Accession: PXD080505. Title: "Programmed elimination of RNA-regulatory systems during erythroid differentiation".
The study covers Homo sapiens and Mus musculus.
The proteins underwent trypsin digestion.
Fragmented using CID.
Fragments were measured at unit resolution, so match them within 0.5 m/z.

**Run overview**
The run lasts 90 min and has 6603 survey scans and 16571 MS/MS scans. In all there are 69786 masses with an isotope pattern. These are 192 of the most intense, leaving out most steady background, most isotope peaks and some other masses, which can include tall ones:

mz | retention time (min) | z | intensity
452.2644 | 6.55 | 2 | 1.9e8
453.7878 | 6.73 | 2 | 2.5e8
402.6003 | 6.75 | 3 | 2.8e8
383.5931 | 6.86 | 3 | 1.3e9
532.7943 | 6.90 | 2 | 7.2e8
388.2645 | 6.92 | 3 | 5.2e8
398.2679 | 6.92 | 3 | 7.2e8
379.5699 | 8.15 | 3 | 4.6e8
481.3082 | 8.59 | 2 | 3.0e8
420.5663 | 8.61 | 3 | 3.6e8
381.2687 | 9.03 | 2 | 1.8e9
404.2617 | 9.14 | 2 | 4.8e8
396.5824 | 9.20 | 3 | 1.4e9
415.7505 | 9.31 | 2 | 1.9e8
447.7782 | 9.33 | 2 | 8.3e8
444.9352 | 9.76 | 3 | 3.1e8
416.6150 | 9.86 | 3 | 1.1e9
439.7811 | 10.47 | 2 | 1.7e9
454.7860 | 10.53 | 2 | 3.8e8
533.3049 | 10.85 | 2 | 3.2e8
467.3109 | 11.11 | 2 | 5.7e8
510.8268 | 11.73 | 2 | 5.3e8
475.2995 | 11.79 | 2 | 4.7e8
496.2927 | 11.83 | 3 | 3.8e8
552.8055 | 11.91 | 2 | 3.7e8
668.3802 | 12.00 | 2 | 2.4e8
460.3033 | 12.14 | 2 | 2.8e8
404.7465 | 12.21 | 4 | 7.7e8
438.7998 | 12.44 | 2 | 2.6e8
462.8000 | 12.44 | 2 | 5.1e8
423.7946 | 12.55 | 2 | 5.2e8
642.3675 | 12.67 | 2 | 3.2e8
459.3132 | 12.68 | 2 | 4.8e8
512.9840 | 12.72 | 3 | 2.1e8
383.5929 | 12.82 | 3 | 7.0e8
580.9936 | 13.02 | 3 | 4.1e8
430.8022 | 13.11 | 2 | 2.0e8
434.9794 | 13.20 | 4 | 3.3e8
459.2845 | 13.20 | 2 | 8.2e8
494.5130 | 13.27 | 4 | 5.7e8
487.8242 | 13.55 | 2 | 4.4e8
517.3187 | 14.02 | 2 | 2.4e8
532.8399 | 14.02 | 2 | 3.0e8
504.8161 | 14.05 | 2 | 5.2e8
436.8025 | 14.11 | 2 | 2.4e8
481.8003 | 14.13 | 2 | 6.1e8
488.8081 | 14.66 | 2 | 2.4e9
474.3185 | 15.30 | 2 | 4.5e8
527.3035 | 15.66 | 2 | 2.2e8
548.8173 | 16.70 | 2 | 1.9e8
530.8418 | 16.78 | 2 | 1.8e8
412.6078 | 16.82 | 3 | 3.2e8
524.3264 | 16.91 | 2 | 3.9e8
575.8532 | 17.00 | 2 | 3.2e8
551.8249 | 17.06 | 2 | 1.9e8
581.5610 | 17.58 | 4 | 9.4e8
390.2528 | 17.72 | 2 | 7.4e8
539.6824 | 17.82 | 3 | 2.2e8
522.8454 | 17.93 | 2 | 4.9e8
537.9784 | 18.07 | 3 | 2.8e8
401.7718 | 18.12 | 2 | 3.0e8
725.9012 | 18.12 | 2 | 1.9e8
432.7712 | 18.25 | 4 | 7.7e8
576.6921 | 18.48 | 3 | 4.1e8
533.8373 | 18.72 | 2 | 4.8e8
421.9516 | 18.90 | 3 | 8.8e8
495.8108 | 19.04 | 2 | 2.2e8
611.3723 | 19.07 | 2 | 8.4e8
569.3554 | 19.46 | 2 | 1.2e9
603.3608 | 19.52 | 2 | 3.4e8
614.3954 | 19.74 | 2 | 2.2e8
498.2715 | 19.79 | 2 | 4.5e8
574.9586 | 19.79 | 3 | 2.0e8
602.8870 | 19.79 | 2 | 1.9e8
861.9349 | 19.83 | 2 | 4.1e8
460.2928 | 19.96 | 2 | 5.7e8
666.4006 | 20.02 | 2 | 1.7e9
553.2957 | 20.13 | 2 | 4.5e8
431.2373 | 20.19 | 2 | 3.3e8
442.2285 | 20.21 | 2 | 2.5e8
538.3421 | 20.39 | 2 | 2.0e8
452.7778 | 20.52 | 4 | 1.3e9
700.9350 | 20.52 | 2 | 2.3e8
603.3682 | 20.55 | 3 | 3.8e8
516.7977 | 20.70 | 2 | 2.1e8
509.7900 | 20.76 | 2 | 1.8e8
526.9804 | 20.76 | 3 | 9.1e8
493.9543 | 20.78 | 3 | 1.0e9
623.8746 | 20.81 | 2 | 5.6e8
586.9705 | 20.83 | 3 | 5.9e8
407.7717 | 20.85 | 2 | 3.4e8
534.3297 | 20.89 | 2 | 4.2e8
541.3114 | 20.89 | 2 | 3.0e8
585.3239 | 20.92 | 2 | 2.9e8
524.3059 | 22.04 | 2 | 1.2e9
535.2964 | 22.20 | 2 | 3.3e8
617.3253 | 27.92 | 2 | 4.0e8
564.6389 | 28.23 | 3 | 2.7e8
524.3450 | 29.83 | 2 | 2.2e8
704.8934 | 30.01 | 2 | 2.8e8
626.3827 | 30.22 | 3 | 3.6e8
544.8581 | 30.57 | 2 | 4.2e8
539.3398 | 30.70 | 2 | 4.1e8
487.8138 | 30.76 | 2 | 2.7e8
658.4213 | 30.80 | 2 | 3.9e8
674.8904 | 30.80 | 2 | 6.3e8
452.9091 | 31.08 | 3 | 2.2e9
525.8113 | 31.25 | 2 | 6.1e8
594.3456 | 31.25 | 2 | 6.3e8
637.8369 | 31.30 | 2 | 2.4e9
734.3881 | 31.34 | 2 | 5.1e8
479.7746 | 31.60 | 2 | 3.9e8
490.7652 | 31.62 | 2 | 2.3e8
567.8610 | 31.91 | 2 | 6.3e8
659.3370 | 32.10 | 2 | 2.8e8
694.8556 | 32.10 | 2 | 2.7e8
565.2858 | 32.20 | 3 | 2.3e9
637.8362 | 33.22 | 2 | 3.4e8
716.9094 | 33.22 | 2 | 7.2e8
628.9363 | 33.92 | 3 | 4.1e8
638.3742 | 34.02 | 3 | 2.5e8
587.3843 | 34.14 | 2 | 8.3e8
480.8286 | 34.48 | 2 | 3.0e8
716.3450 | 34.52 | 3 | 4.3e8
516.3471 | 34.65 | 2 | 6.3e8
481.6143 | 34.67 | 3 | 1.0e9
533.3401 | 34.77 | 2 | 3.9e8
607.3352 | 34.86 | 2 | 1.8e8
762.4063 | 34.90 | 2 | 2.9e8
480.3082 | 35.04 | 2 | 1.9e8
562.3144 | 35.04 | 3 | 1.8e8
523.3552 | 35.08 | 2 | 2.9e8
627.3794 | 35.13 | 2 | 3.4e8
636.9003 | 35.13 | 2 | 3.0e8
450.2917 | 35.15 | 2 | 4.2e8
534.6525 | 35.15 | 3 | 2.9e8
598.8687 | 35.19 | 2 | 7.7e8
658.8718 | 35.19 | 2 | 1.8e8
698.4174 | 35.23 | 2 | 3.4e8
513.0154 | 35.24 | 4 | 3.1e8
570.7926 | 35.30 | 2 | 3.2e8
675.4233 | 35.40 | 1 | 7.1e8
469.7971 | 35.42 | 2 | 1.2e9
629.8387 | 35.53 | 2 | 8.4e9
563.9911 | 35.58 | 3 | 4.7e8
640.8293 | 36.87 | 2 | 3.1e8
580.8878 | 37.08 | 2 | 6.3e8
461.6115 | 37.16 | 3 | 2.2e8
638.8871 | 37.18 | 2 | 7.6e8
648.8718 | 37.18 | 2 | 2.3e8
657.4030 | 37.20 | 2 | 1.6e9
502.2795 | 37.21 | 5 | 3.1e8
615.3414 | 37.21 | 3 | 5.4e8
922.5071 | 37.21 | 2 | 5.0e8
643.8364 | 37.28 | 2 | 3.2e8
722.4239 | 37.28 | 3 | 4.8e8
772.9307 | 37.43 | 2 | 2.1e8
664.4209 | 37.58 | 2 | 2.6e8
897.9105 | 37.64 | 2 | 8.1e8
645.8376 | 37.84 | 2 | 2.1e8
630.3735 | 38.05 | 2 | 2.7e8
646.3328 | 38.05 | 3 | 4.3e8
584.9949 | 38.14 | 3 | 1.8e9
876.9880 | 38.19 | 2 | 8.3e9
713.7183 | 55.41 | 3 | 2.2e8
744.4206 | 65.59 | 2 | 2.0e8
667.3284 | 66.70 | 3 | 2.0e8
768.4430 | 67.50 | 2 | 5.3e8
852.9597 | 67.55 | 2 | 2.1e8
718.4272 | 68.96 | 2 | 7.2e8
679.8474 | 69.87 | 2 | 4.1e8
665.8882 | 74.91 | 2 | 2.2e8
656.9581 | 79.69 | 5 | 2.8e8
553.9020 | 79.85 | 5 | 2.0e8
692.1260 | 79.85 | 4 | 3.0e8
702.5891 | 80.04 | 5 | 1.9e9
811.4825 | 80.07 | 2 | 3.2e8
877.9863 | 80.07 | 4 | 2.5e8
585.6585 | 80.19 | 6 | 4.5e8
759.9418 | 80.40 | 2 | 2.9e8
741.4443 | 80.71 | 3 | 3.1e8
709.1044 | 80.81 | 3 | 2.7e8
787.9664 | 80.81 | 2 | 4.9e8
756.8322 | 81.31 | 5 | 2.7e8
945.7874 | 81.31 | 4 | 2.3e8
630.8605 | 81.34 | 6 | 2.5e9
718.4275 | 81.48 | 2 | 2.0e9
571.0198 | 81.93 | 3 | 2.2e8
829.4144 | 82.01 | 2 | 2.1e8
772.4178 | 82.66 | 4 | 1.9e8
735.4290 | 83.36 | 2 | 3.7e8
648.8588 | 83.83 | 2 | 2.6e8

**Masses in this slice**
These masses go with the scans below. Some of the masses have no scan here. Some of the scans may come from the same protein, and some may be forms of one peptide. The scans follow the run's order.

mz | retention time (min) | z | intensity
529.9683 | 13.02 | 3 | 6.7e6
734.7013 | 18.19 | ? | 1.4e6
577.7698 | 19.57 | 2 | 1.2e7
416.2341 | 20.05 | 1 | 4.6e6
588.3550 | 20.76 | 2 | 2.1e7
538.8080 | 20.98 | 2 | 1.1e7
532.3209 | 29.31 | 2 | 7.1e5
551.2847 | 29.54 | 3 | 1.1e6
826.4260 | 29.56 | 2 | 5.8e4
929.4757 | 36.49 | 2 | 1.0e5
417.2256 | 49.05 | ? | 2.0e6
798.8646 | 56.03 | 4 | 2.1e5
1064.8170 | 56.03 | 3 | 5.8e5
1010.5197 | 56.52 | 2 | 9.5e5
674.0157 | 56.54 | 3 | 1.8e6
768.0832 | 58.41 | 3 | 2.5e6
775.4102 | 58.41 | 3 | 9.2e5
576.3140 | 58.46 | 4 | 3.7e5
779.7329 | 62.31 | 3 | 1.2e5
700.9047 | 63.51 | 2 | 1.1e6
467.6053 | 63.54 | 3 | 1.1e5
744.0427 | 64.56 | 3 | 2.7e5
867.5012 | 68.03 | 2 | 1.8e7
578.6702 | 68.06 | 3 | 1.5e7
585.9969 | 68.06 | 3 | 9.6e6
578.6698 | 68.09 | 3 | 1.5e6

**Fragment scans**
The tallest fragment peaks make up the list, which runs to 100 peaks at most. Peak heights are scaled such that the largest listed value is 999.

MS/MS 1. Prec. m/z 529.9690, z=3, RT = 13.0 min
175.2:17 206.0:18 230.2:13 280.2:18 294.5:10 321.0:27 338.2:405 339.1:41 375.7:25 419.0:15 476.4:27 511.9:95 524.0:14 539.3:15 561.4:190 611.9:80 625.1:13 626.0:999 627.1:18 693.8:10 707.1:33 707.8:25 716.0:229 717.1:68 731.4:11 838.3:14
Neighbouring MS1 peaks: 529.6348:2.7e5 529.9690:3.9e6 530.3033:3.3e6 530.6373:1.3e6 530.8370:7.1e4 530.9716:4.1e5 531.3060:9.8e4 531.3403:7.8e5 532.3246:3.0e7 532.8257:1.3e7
Labelled peaks: y2 +YR (338.2), b2(2+) +(tmt)-K(tmt)Y (375.7), b5(2+) +SGG (476.4), b7(2+) +VA (561.4), b8(2+) +E (626.0), b9(2+) +Y (707.8), y2-NH3 (321.0)
Assignment: (tmt)-K(tmt)YSGGVAEYR
Reliability: secure
Not ruled out: nothing close

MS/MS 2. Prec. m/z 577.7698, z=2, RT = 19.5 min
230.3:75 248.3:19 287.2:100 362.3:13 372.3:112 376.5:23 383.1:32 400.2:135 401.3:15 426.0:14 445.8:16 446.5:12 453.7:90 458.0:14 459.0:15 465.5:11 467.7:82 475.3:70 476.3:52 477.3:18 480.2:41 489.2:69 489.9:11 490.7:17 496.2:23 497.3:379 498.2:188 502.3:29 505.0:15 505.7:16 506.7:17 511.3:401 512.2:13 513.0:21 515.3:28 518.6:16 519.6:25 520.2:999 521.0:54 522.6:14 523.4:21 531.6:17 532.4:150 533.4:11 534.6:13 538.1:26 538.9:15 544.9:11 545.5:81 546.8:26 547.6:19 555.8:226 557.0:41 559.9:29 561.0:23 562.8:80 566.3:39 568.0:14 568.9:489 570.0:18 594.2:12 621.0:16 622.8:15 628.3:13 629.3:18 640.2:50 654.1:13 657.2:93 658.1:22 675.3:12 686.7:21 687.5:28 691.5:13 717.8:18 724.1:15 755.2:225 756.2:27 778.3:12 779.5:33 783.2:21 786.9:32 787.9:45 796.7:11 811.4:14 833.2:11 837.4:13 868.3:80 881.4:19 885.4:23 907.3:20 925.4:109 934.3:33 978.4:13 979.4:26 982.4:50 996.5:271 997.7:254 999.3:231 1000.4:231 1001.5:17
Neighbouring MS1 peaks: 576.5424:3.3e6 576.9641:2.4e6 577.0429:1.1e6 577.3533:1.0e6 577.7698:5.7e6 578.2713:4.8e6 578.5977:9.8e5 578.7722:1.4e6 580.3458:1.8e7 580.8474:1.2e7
Labelled peaks: y7 (755.2), y8 +L (868.3), b1 +(tmt)-G (287.2), b2 +L (400.2), b3 +P (497.3), b4 +C(cam) (657.2), y4-H2O (383.1), y5-H2O (480.2), y6-H2O (640.2), a2 (372.3), precursor-H2O(2+) (568.9), b2 isotope (401.3), y7 isotope (756.2)
Assignment: (tmt)-GLPC(cam)PGTSD with a sodium ion in place of a proton (+21.982 Da); the site is not settled
Reliability: probable
Not ruled out: nothing close

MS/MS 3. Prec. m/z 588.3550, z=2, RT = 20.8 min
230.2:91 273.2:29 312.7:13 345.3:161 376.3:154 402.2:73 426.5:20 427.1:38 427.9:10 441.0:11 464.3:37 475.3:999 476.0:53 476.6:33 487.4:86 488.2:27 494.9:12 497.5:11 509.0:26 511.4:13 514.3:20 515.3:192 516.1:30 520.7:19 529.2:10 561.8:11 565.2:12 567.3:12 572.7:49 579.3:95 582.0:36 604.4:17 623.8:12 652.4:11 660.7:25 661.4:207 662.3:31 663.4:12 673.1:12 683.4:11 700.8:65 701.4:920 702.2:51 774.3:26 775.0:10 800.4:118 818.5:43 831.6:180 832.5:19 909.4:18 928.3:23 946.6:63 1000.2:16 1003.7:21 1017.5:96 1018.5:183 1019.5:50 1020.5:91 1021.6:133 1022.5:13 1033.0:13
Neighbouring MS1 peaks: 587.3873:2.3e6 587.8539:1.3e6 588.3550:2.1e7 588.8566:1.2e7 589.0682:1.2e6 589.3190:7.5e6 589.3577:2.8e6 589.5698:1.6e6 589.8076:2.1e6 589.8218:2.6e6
Labelled peaks: y1 +K(tmt) (376.3), y2 +V (475.3), y4 +AD (661.4), y6 +GI (831.6), b1 +(tmt)-D (345.3), b2 +G (402.2), b3 +I (515.3), b5 +AD (701.4), b6 +V (800.4), a3 (487.4), precursor-H2O(2+) (579.3), b3 isotope (516.1), y4 isotope (662.3), b5 isotope (702.2), y6 isotope (832.5)
Assignment: (tmt)-DGIADVK(tmt)
Reliability: probable
Not ruled out: nothing close

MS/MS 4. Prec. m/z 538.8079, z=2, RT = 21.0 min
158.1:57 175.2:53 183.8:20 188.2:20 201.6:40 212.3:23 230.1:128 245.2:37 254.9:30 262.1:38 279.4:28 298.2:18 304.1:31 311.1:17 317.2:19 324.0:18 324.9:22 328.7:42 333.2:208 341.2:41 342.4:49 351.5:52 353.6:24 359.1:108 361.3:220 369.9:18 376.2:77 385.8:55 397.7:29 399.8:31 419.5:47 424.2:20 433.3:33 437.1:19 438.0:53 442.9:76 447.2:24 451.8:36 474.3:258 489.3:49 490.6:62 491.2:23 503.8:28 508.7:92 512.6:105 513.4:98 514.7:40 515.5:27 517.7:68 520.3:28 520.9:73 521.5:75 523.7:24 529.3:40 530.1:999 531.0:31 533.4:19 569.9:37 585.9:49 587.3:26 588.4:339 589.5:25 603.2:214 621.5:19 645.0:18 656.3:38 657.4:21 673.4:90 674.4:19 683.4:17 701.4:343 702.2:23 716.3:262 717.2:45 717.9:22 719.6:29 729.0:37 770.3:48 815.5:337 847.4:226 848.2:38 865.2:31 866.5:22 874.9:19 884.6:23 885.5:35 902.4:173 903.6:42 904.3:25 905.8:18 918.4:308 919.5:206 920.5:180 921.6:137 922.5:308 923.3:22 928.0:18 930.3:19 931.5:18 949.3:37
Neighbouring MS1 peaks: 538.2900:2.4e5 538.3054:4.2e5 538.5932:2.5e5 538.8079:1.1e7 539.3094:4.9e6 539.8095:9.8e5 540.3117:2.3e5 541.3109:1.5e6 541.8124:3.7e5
Labelled peaks: y1 +R (175.2), y2 +S (262.1), y3 +N (376.2), y4 +L (489.3), y7 +GGL (716.3), b1 +(tmt)-M (361.3), b4 +GGL (588.4), b5 +L (701.4), b6 +N (815.5), b7 +S (902.4), y1-NH3 (158.1), b7-NH3 (885.5), a1 (333.2), a3 (447.2), a5 (673.4), y3-NH3 or y7(2+) (359.1), precursor-H2O(2+) (530.1), b4 isotope (589.5), b5 isotope (702.2), y7 isotope (717.2), b7 isotope (903.6)
Assignment: (tmt)-MGGLLNSR
Reliability: uncertain
Not ruled out: (tmt)-MILPMSR - outside chance

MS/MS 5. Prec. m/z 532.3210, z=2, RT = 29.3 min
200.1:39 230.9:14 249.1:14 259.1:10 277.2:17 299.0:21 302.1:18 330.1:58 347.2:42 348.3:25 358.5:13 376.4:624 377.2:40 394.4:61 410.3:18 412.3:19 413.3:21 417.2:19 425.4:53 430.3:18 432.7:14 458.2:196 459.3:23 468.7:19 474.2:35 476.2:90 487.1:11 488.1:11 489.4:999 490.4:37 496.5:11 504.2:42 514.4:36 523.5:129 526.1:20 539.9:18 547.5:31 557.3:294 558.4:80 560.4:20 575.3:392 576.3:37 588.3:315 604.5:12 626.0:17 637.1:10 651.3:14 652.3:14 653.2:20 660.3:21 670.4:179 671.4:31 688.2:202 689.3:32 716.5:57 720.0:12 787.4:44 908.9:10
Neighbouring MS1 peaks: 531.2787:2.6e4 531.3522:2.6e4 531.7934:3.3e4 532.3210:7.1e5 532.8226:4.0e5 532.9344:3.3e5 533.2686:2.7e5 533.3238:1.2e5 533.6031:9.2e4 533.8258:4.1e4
Labelled peaks: y1 +K(tmt) (376.4), y2 +I (489.4), y3 +V (588.3), y4 +Q (716.5), y5 +A (787.4), y5(2+) (394.4), b4 (476.2), b5 +V (575.3), b6 +I (688.2), b3-H2O (330.1), b4-H2O (458.2), b5-H2O (557.3), b6-H2O (670.4), a6 (660.3), precursor-H2O(2+) (523.5), y1 isotope (377.2), b4-H2O isotope (459.3), y2 isotope (490.4), b5-H2O isotope (558.4), b5 isotope (576.3), b6 isotope (689.3)
Assignment: EFAQVIK(tmt)
Reliability: secure
Not ruled out: nothing close

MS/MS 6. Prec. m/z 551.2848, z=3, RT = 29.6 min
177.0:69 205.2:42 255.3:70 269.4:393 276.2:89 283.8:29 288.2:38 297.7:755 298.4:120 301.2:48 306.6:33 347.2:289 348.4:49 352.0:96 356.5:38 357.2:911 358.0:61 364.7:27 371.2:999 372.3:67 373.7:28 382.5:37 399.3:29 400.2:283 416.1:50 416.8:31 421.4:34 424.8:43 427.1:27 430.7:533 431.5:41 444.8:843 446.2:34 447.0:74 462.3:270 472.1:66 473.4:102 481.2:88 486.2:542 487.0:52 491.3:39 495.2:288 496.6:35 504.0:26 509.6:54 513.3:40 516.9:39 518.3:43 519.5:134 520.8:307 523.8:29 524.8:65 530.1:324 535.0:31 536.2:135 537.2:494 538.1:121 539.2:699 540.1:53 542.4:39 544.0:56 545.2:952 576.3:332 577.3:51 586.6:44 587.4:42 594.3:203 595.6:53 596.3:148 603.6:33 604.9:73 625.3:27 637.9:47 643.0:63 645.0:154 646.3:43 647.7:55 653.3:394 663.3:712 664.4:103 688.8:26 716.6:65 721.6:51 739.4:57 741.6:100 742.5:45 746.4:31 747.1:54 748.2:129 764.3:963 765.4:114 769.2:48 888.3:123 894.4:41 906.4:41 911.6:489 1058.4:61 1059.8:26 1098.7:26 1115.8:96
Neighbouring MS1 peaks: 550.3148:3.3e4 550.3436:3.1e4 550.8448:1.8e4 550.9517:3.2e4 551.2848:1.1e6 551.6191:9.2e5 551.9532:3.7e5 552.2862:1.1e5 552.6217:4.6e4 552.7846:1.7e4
Labelled peaks: y2 +TR (276.2), y3 +A (347.2), y4 +N(deam) (462.3), y5 +N (576.3), y6 +S (663.3), y7 +T (764.3), y9 +FF (1058.4), b1 +(tmt)-A (301.2), b2 +V (400.2), b3 +H (537.2), b3(2+) (269.4), b4 +G (594.3), b4(2+) (297.7), b5(2+) +F (371.2), b6(2+) +F (444.8), b7(2+) +T (495.2), b8(2+) +S (539.2), b10(2+) +NN(deam) (653.3), b11(2+) +A (688.8), b12(2+) +T (739.4), b7-H2O(2+) (486.2), precursor-H2O(3+) (545.2), b3 isotope (538.1), y5 isotope (577.3), y6 isotope (664.4), y7 isotope (765.4)
Assignment: (tmt)-AVHGFFTSNN(deam)ATR
Reliability: probable
Not ruled out: nothing close

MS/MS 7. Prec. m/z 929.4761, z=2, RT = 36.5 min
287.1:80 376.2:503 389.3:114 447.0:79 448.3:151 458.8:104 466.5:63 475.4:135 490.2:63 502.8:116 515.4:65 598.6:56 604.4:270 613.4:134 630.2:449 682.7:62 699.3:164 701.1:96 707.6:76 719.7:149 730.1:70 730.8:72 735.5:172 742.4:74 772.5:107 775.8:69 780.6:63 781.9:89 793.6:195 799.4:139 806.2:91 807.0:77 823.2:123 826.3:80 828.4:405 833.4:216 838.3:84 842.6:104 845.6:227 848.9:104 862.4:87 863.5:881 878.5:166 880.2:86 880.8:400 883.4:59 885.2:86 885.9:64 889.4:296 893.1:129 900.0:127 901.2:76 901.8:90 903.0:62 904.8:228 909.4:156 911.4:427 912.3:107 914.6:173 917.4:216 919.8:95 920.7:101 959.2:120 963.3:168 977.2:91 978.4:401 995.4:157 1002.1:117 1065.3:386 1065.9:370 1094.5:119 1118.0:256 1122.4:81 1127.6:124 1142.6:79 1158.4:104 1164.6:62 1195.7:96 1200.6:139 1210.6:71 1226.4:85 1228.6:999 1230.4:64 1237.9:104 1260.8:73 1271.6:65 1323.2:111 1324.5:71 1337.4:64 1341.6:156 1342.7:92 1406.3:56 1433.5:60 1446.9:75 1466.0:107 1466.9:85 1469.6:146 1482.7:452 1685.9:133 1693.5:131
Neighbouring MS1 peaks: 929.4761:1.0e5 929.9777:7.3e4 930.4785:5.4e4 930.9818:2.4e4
Labelled peaks: y1 +K(tmt) (376.2), y2 +V (475.4), y3 +E (604.4), y4 +D (719.7), y6 +GS (863.5), y7 +D (978.4), y8 +S (1065.3), y9 +Y (1228.6), y10 +I (1341.6), y11 +Q (1469.6), y11(2+) (735.5), y12(2+) +Q (799.4), b3 +LFQ (389.3), b5 +QI (630.2), b6 +Y (793.6), b8 +SD (995.4), b13 (1482.7), y9-H2O (1210.6), b5-NH3 (613.4), b7-H2O (862.4), b10-NH3 (1122.4), precursor-H2O(2+) (920.7), y10 isotope (1342.7)
Assignment: LFQQIYSDGSDEVK(tmt)
Reliability: secure
Not ruled out: nothing close

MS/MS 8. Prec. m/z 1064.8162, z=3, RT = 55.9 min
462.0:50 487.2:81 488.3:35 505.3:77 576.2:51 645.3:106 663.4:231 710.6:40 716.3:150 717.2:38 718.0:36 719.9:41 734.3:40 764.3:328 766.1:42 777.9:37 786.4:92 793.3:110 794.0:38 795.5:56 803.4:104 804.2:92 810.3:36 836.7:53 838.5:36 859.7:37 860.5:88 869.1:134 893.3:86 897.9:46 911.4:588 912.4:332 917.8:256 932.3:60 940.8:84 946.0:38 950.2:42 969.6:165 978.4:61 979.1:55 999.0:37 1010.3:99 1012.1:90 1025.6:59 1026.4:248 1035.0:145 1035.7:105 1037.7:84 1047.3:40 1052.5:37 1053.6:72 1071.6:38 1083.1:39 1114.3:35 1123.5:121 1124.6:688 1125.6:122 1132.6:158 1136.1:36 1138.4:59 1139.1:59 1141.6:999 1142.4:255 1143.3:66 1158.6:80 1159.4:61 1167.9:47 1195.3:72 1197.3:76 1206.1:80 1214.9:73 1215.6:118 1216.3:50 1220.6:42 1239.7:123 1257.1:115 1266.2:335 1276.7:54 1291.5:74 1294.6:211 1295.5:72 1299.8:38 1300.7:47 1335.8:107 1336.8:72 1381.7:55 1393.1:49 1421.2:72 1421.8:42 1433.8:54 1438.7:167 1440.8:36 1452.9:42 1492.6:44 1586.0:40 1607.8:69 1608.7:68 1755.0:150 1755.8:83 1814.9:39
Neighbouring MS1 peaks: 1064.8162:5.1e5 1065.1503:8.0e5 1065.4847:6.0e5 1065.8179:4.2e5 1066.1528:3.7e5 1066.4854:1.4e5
Labelled peaks: y4 (505.3), y5 +A (576.2), y6 +S (663.4), y7 +T (764.3), y8 +F (911.4), y10 +NV (1124.6), y12 +GI (1294.6), y13 +S (1381.7), y14 +G (1438.7), y14(2+) (719.9), y15(2+) +F (793.3), b5 (716.3), b6 +S (803.4), b7 +G (860.5), b10 +GPG (1071.6), b11 +S (1158.6), b15 (1607.8), b19(2+) (978.4), b20(2+) +I (1035.0), b22(2+) +NV (1141.6), y11-NH3 (1220.6), y12-H2O (1276.7), b6-NH3 (786.4), b16-H2O(2+) (869.1), b18-H2O(2+) (940.8), b19-H2O(2+) (969.6), b22-H2O(2+) (1132.6), b23-H2O(2+) (1206.1), b26-H2O(2+) (1335.8), b2 or y4-H2O (487.2), b4 or y6-H2O (645.3), b5 isotope (717.2), y8 isotope (912.4), y10 isotope (1125.6), b11 isotope (1159.4), y12 isotope (1295.5), b15 isotope (1608.7)
Assignment: (tmt)-QEGTASGGPGSC(cam)DSSFGSGINVFTSANTDR
Reliability: secure
Not ruled out: nothing close

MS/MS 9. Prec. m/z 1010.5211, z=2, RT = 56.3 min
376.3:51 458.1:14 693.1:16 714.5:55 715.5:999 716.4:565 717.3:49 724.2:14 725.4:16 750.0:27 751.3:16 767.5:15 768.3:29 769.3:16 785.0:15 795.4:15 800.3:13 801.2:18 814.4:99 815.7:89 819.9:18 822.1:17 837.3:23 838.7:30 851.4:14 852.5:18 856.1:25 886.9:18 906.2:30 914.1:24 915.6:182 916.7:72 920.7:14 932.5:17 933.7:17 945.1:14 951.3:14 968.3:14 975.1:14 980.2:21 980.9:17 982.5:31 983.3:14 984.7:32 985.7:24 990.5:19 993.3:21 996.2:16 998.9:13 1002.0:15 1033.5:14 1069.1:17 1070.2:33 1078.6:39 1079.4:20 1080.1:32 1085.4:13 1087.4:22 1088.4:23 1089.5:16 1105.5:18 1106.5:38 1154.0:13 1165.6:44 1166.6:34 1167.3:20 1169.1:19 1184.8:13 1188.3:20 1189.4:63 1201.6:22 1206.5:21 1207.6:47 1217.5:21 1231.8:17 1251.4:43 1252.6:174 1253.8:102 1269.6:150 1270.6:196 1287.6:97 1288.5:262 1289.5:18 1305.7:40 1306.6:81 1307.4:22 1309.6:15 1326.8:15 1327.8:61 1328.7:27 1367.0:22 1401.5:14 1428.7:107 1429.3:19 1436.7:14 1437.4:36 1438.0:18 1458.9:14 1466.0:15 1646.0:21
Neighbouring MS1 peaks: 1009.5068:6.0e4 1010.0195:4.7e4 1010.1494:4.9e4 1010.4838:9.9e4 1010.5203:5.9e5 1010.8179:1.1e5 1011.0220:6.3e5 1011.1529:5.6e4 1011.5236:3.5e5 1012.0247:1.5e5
Labelled peaks: y1 +K(tmt) (376.3), y4 +PLE (715.5), y5 +V (814.4), y6 +T (915.6), y7 +Y (1078.6), y8 +S (1165.6), y9 +S (1252.6), b7 (768.3), b11 (1206.5), b12 +V (1305.7), b8-H2O (837.3), b10-H2O (1087.4), b10-NH3 (1088.4), b12-H2O (1287.6), b12-NH3 (1288.5), y4 isotope (716.4), b7 isotope (769.3), y6 isotope (916.7), y7 isotope (1079.4), b10-NH3 isotope (1089.5), y8 isotope (1166.6), b12-NH3 isotope (1289.5)
Assignment: TTYDSSLSSYTVPLEK(tmt)
Reliability: probable
Not ruled out: nothing close

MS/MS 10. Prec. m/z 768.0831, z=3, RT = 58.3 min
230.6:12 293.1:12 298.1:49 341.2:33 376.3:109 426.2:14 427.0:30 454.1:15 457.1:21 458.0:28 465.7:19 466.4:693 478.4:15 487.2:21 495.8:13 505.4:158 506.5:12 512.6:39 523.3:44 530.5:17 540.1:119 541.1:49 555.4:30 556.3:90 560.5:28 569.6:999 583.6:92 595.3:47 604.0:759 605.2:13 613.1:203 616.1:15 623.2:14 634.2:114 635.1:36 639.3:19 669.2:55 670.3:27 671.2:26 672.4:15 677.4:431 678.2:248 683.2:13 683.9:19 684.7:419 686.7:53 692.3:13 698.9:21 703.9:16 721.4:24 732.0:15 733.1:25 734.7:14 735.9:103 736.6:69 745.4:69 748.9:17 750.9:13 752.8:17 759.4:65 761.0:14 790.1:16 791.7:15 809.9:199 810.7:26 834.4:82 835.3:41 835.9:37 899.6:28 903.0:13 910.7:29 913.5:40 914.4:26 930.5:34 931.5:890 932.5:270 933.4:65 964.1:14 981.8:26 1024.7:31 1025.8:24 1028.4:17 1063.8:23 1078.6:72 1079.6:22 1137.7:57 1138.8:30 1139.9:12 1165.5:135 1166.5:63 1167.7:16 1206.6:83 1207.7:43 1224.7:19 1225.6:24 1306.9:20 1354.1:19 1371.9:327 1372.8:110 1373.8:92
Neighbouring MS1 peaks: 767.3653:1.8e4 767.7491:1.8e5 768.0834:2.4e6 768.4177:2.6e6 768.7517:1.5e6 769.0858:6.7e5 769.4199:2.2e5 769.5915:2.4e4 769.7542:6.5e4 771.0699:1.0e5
Labelled peaks: y1 +K(tmt) (376.3), y2 +E (505.4), y3 +E (634.2), y5 +AE (834.4), y6 +P (931.5), y6(2+) (466.4), y7 +F (1078.6), y7(2+) (540.1), y8 +S (1165.5), y8(2+) (583.6), y12(2+) (809.9), b4 (684.7), b7 +PEN (1024.7), b8 +I (1137.7), b8(2+) (569.6), b9(2+) +S (613.1), b10 +F (1371.9), b14(2+) (899.6), y4-H2O (745.4), y6-H2O (913.5), b9-H2O (1206.6), b9-H2O(2+) (604.0), b10-H2O(2+) (677.4), y2 isotope (506.5), y3 isotope (635.1), y5 isotope (835.3), y6-H2O isotope (914.4), y6 isotope (932.5), b7 isotope (1025.8), y7 isotope (1079.6), b8 isotope (1138.8), y8 isotope (1166.5), b9-H2O isotope (1207.7), b10 isotope (1372.8)
Assignment: (tmt)-VQQVPENISFPAEEEK(tmt)
Reliability: secure
Not ruled out: nothing close

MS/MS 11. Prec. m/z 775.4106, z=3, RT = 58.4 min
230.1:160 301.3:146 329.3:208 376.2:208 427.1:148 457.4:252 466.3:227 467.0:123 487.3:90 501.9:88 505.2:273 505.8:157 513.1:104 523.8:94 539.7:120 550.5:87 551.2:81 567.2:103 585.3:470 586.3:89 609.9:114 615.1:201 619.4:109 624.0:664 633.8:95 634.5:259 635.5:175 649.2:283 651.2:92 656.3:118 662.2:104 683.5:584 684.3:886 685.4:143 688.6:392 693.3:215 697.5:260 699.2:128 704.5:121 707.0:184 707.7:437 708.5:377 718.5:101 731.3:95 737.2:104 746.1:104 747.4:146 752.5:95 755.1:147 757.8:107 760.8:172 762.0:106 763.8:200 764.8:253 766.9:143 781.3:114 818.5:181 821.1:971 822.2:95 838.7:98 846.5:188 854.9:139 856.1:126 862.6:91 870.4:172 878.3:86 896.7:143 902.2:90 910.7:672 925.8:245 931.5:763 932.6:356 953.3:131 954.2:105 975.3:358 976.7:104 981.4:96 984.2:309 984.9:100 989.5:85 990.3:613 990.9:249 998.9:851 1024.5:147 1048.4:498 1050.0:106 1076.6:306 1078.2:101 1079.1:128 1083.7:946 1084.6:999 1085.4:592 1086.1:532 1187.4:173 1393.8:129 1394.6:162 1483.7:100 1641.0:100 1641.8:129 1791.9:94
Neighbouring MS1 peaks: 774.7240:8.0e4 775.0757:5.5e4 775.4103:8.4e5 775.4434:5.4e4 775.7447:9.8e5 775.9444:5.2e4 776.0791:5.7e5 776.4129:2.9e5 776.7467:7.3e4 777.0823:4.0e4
Labelled peaks: nothing assigned
Assignment: not identified

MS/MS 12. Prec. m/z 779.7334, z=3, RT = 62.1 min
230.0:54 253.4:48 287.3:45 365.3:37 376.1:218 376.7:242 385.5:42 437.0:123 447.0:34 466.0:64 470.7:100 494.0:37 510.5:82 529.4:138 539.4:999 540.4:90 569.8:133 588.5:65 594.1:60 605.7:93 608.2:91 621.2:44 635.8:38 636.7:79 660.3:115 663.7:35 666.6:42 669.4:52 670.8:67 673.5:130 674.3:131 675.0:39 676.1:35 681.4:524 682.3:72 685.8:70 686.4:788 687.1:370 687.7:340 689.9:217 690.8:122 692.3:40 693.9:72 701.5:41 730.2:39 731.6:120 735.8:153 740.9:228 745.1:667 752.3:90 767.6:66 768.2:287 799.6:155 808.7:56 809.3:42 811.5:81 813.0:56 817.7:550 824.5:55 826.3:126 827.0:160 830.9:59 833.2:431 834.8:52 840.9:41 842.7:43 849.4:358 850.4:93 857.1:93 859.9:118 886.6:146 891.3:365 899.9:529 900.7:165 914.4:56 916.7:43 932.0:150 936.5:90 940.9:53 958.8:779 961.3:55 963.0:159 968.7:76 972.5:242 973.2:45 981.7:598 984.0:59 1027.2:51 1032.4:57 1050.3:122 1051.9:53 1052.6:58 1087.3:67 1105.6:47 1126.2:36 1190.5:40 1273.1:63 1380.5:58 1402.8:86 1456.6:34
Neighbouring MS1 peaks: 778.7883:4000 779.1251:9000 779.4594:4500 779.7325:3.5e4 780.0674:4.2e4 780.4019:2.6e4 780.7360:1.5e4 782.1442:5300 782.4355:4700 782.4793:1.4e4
Labelled peaks: y1 +K(tmt) (376.1), y2 +Y (539.4), y3 +F (686.4), y4 +Y (849.4), y5 +S (936.5), y10(2+) (740.9), y12(2+) +PS (833.2), b1 +(tmt)-G (287.3), b3 +LE (529.4), b5 +GS (673.5), b12(2+) (701.5), b13(2+) +S (745.1), b14(2+) +Y (826.3), b15(2+) +F (899.9), b16(2+) +Y (981.7), y3-NH3 (669.4), y9-H2O(2+) (681.4), b6-H2O (752.3), b8-H2O(2+) (470.7), b10-H2O(2+) (569.8), b14-H2O(2+) (817.7), b15-H2O(2+) (891.3), b16-H2O(2+) (972.5), y2 isotope (540.4), y4 isotope (850.4)
Assignment: (tmt)-GLEGSPSTPTMNSYFYK(tmt)
Reliability: secure
Not ruled out: nothing close

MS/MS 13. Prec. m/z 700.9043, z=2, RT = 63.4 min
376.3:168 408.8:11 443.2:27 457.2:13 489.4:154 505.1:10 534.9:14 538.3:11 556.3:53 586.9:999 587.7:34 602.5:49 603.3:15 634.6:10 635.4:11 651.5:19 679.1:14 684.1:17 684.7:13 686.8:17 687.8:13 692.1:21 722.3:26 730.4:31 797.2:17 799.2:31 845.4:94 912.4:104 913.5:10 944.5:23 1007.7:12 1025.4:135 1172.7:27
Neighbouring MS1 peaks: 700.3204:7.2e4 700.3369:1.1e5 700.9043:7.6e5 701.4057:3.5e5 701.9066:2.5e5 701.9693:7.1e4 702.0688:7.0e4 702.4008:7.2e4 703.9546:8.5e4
Labelled peaks: y1 +K(tmt) (376.3), y2 +L (489.4), y3 +L (602.5), y4 +Q (730.4), y5 +D (845.4), y6 +V (944.5), y8 +PM (1172.7), y8(2+) (586.9), b4 (457.2), b5 +V (556.3), b8 +DQL (912.4), b9 +L (1025.4), precursor-H2O(2+) (692.1), y3 isotope (603.3), b8 isotope (913.5)
Assignment: VEPMVDQLLK(tmt)
Reliability: secure
Not ruled out: nothing close

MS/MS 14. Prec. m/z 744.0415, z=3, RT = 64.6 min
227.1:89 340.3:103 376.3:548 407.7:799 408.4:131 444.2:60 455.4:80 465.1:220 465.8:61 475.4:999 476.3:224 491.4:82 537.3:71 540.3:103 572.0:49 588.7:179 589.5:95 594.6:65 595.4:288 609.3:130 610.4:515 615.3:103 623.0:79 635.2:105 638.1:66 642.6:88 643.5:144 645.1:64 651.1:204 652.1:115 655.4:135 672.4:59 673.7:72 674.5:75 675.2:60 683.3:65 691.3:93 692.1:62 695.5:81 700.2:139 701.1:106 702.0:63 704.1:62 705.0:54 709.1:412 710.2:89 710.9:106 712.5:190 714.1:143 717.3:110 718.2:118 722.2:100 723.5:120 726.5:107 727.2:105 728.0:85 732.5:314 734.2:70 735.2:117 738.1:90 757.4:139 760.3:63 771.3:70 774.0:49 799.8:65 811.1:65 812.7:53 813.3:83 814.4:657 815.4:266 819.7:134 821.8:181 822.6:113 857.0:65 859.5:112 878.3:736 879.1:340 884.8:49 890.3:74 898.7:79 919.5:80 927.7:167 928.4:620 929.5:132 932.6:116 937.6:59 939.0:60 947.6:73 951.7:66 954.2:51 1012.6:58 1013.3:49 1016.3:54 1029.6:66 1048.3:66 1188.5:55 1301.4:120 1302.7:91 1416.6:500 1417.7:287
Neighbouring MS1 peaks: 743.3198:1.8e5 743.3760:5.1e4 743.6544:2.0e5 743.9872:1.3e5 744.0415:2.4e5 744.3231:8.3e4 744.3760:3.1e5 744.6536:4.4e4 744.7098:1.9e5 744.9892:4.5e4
Labelled peaks: y1 +K(tmt) (376.3), y2 +V (475.4), y5 +PEI (814.4), y5(2+) (407.7), y6 +D (929.5), y14(2+) (919.5), b2 +(tmt)-YF (540.3), b3 +D (655.4), b7(2+) (537.3), b8 +D (1188.5), b10 +LD (1416.6), b10(2+) (709.1), b11(2+) +P (757.4), b12(2+) +E (821.8), b13(2+) +I (878.3), b14(2+) +V (928.4), precursor-H2O(3+) (738.1), y2 isotope (476.3), y5 isotope (815.4), b10 isotope (1417.7)
Assignment: (tmt)-YFDSC(cam)NGDLDPEIVK(tmt)
Reliability: secure
Not ruled out: nothing close

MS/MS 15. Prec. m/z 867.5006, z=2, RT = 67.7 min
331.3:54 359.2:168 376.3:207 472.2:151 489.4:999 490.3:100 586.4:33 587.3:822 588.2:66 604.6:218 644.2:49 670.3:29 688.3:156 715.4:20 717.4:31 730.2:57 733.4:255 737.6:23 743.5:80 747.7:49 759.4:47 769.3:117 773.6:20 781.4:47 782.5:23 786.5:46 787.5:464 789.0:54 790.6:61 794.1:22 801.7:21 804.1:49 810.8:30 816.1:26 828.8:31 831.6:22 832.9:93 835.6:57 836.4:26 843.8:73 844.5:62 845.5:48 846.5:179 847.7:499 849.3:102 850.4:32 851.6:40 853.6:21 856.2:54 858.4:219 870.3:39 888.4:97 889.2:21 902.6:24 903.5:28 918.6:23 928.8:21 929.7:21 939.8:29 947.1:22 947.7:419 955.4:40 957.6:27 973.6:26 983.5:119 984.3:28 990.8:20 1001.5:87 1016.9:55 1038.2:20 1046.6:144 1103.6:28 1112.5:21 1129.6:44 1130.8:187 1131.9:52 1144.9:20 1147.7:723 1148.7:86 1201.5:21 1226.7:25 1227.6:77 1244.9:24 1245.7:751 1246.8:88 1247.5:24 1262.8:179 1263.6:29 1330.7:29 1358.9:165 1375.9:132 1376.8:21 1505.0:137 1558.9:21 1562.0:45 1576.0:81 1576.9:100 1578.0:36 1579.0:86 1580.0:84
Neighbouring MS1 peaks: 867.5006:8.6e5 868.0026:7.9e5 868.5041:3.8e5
Labelled peaks: y1 +K(tmt) (376.3), y2 +I (489.4), y3 +D (604.6), y4 +E (733.4), y5 +L (846.5), y6 +T (947.7), y7 +V (1046.6), y8 +T (1147.7), y9 +D (1262.8), y10 +L (1375.9), b1 +(tmt)-E (359.2), b2 +L (472.2), b3 +D (587.3), b4 +T (688.3), b5 +V (787.5), b6 +T (888.4), b7 +L (1001.5), b8 +E (1130.8), b9 +D (1245.7), y3-H2O (586.4), y4-H2O (715.4), b4-H2O (670.3), b5-H2O (769.3), b7-H2O (983.5), b9-H2O (1227.6), a1 (331.3), a7 (973.6), b10 or y10-NH3 (1358.9), precursor-H2O(2+) (858.4), y2 isotope (490.3), b3 isotope (588.2), b7-H2O isotope (984.3), b8 isotope (1131.9), y8 isotope (1148.7), b9 isotope (1246.8), y9 isotope (1263.6), y10 isotope (1376.8)
Assignment: (tmt)-ELDTVTLEDIK(tmt)
Reliability: secure
Not ruled out: nothing close

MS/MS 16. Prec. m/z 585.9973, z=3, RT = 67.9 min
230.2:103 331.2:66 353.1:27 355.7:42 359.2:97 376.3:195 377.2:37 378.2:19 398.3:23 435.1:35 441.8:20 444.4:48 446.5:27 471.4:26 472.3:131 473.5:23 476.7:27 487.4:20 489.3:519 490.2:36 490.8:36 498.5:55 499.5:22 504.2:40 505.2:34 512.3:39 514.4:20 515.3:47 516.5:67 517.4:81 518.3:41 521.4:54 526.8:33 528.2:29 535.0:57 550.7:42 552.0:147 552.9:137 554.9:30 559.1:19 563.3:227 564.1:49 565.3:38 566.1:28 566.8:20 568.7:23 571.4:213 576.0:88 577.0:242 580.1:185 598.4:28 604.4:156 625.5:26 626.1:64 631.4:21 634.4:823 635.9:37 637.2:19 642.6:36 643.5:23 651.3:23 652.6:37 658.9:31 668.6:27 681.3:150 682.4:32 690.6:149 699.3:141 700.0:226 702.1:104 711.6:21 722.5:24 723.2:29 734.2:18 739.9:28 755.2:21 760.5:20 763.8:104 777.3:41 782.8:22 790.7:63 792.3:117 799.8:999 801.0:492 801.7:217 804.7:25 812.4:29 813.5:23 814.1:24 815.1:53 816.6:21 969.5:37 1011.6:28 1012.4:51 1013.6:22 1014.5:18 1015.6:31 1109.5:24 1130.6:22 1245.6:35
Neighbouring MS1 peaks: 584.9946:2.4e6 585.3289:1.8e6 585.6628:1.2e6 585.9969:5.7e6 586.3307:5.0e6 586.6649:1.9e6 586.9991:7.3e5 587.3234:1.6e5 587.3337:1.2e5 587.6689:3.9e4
Compared with scan 15, this peptide measures about 21.98 Da heavier. The peaks in common include that scan's b1, b2, b8, y1 and y2. Shifted by that mass: scan 15's y6 to 969.5.
Labelled peaks: y1 +K(tmt) (376.3), y2 +I (489.3), y6 (969.5), y7(2+) +V (535.0), y10(2+) +LDT (699.3), b1 +(tmt)-E (359.2), b2 +L (472.3), b8 (1130.6), b9(2+) +D(na) (634.4), a1 (331.2), a2 (444.4), y10-H2O(2+) or b10(2+) (690.6), precursor-H2O(3+) (580.1), y1 isotope (377.2), y2 isotope (490.2)
Assignment: (tmt)-ELDTVTLEDIK(tmt), carrying a sodium ion in place of a proton (+21.982 Da) at an undetermined site
Reliability: probable
Not ruled out: nothing close

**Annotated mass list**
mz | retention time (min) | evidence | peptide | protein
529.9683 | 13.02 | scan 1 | (tmt)-K(tmt)YSGGVAEYR | Gmpr2
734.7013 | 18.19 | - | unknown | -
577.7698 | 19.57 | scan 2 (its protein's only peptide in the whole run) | (tmt)-GLPC(cam)PGTSD plus a sodium ion in place of a proton (+21.982 Da), site not determined | Isg20 (or a close relative) (rests on one peptide)
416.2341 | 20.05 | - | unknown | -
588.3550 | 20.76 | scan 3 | (tmt)-DGIADVK(tmt) | Sugt1
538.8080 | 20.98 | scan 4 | (tmt)-MGGLLNSR (only a guess) | -
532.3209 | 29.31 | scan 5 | EFAQVIK(tmt) | Fh
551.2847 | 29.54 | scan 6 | (tmt)-AVHGFFTSNN(deam)ATR | Psmd3
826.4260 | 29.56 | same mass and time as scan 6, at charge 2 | (tmt)-AVHGFFTSNN(deam)ATR | Psmd3
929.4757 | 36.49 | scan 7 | LFQQIYSDGSDEVK(tmt) | Sugt1
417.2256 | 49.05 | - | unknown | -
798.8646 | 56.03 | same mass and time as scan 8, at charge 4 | (tmt)-QEGTASGGPGSC(cam)DSSFGSGINVFTSANTDR | Vac14
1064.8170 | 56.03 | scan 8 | (tmt)-QEGTASGGPGSC(cam)DSSFGSGINVFTSANTDR | Vac14
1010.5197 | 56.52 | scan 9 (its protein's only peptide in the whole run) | TTYDSSLSSYTVPLEK(tmt) | Atxn2l (rests on one peptide)
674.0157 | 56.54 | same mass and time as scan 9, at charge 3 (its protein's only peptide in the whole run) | TTYDSSLSSYTVPLEK(tmt) | Atxn2l (rests on one peptide)
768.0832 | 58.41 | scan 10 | (tmt)-VQQVPENISFPAEEEK(tmt) | Iars1
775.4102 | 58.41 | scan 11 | unknown | -
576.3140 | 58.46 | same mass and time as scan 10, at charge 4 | (tmt)-VQQVPENISFPAEEEK(tmt) | Iars1
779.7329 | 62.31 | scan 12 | (tmt)-GLEGSPSTPTMNSYFYK(tmt) | Vac14
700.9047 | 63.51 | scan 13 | VEPMVDQLLK(tmt) | Iars1
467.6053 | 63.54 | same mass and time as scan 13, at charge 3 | VEPMVDQLLK(tmt) | Iars1
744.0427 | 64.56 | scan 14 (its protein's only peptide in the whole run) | (tmt)-YFDSC(cam)NGDLDPEIVK(tmt) | Cdk5 (rests on one peptide)
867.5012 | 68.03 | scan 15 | (tmt)-ELDTVTLEDIK(tmt) | Psmd3
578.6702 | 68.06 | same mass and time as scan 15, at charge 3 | (tmt)-ELDTVTLEDIK(tmt) | Psmd3
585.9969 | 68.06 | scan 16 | (tmt)-ELDTVTLEDIK(tmt) plus a sodium ion in place of a proton (+21.982 Da), site not determined | Psmd3
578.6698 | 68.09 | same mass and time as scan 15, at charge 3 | (tmt)-ELDTVTLEDIK(tmt) | Psmd3

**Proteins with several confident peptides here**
- Scans 3 and 7: 2 peptides of Protein SGT1 homolog (Sugt1, Q9CX34). These scans cover residues 63-69 and 283-296 of its 336 residues.
- Scans 6, 15 and 16: 2 peptides of 26S proteasome non-ATPase regulatory subunit 3 (Psmd3, P14685). These scans cover residues 62-72 and 112-124 of its 530 residues.
- Scans 8 and 12: 2 peptides of Protein VAC14 homolog (Vac14, Q80WQ2). These scans cover residues 361-390 and 513-529 of its 782 residues.
- Scans 10 and 13: 2 peptides of Isoleucine--tRNA ligase, cytoplasmic (Iars1, Q8BU30). These scans cover residues 2-17 and 419-428 of its 1262 residues.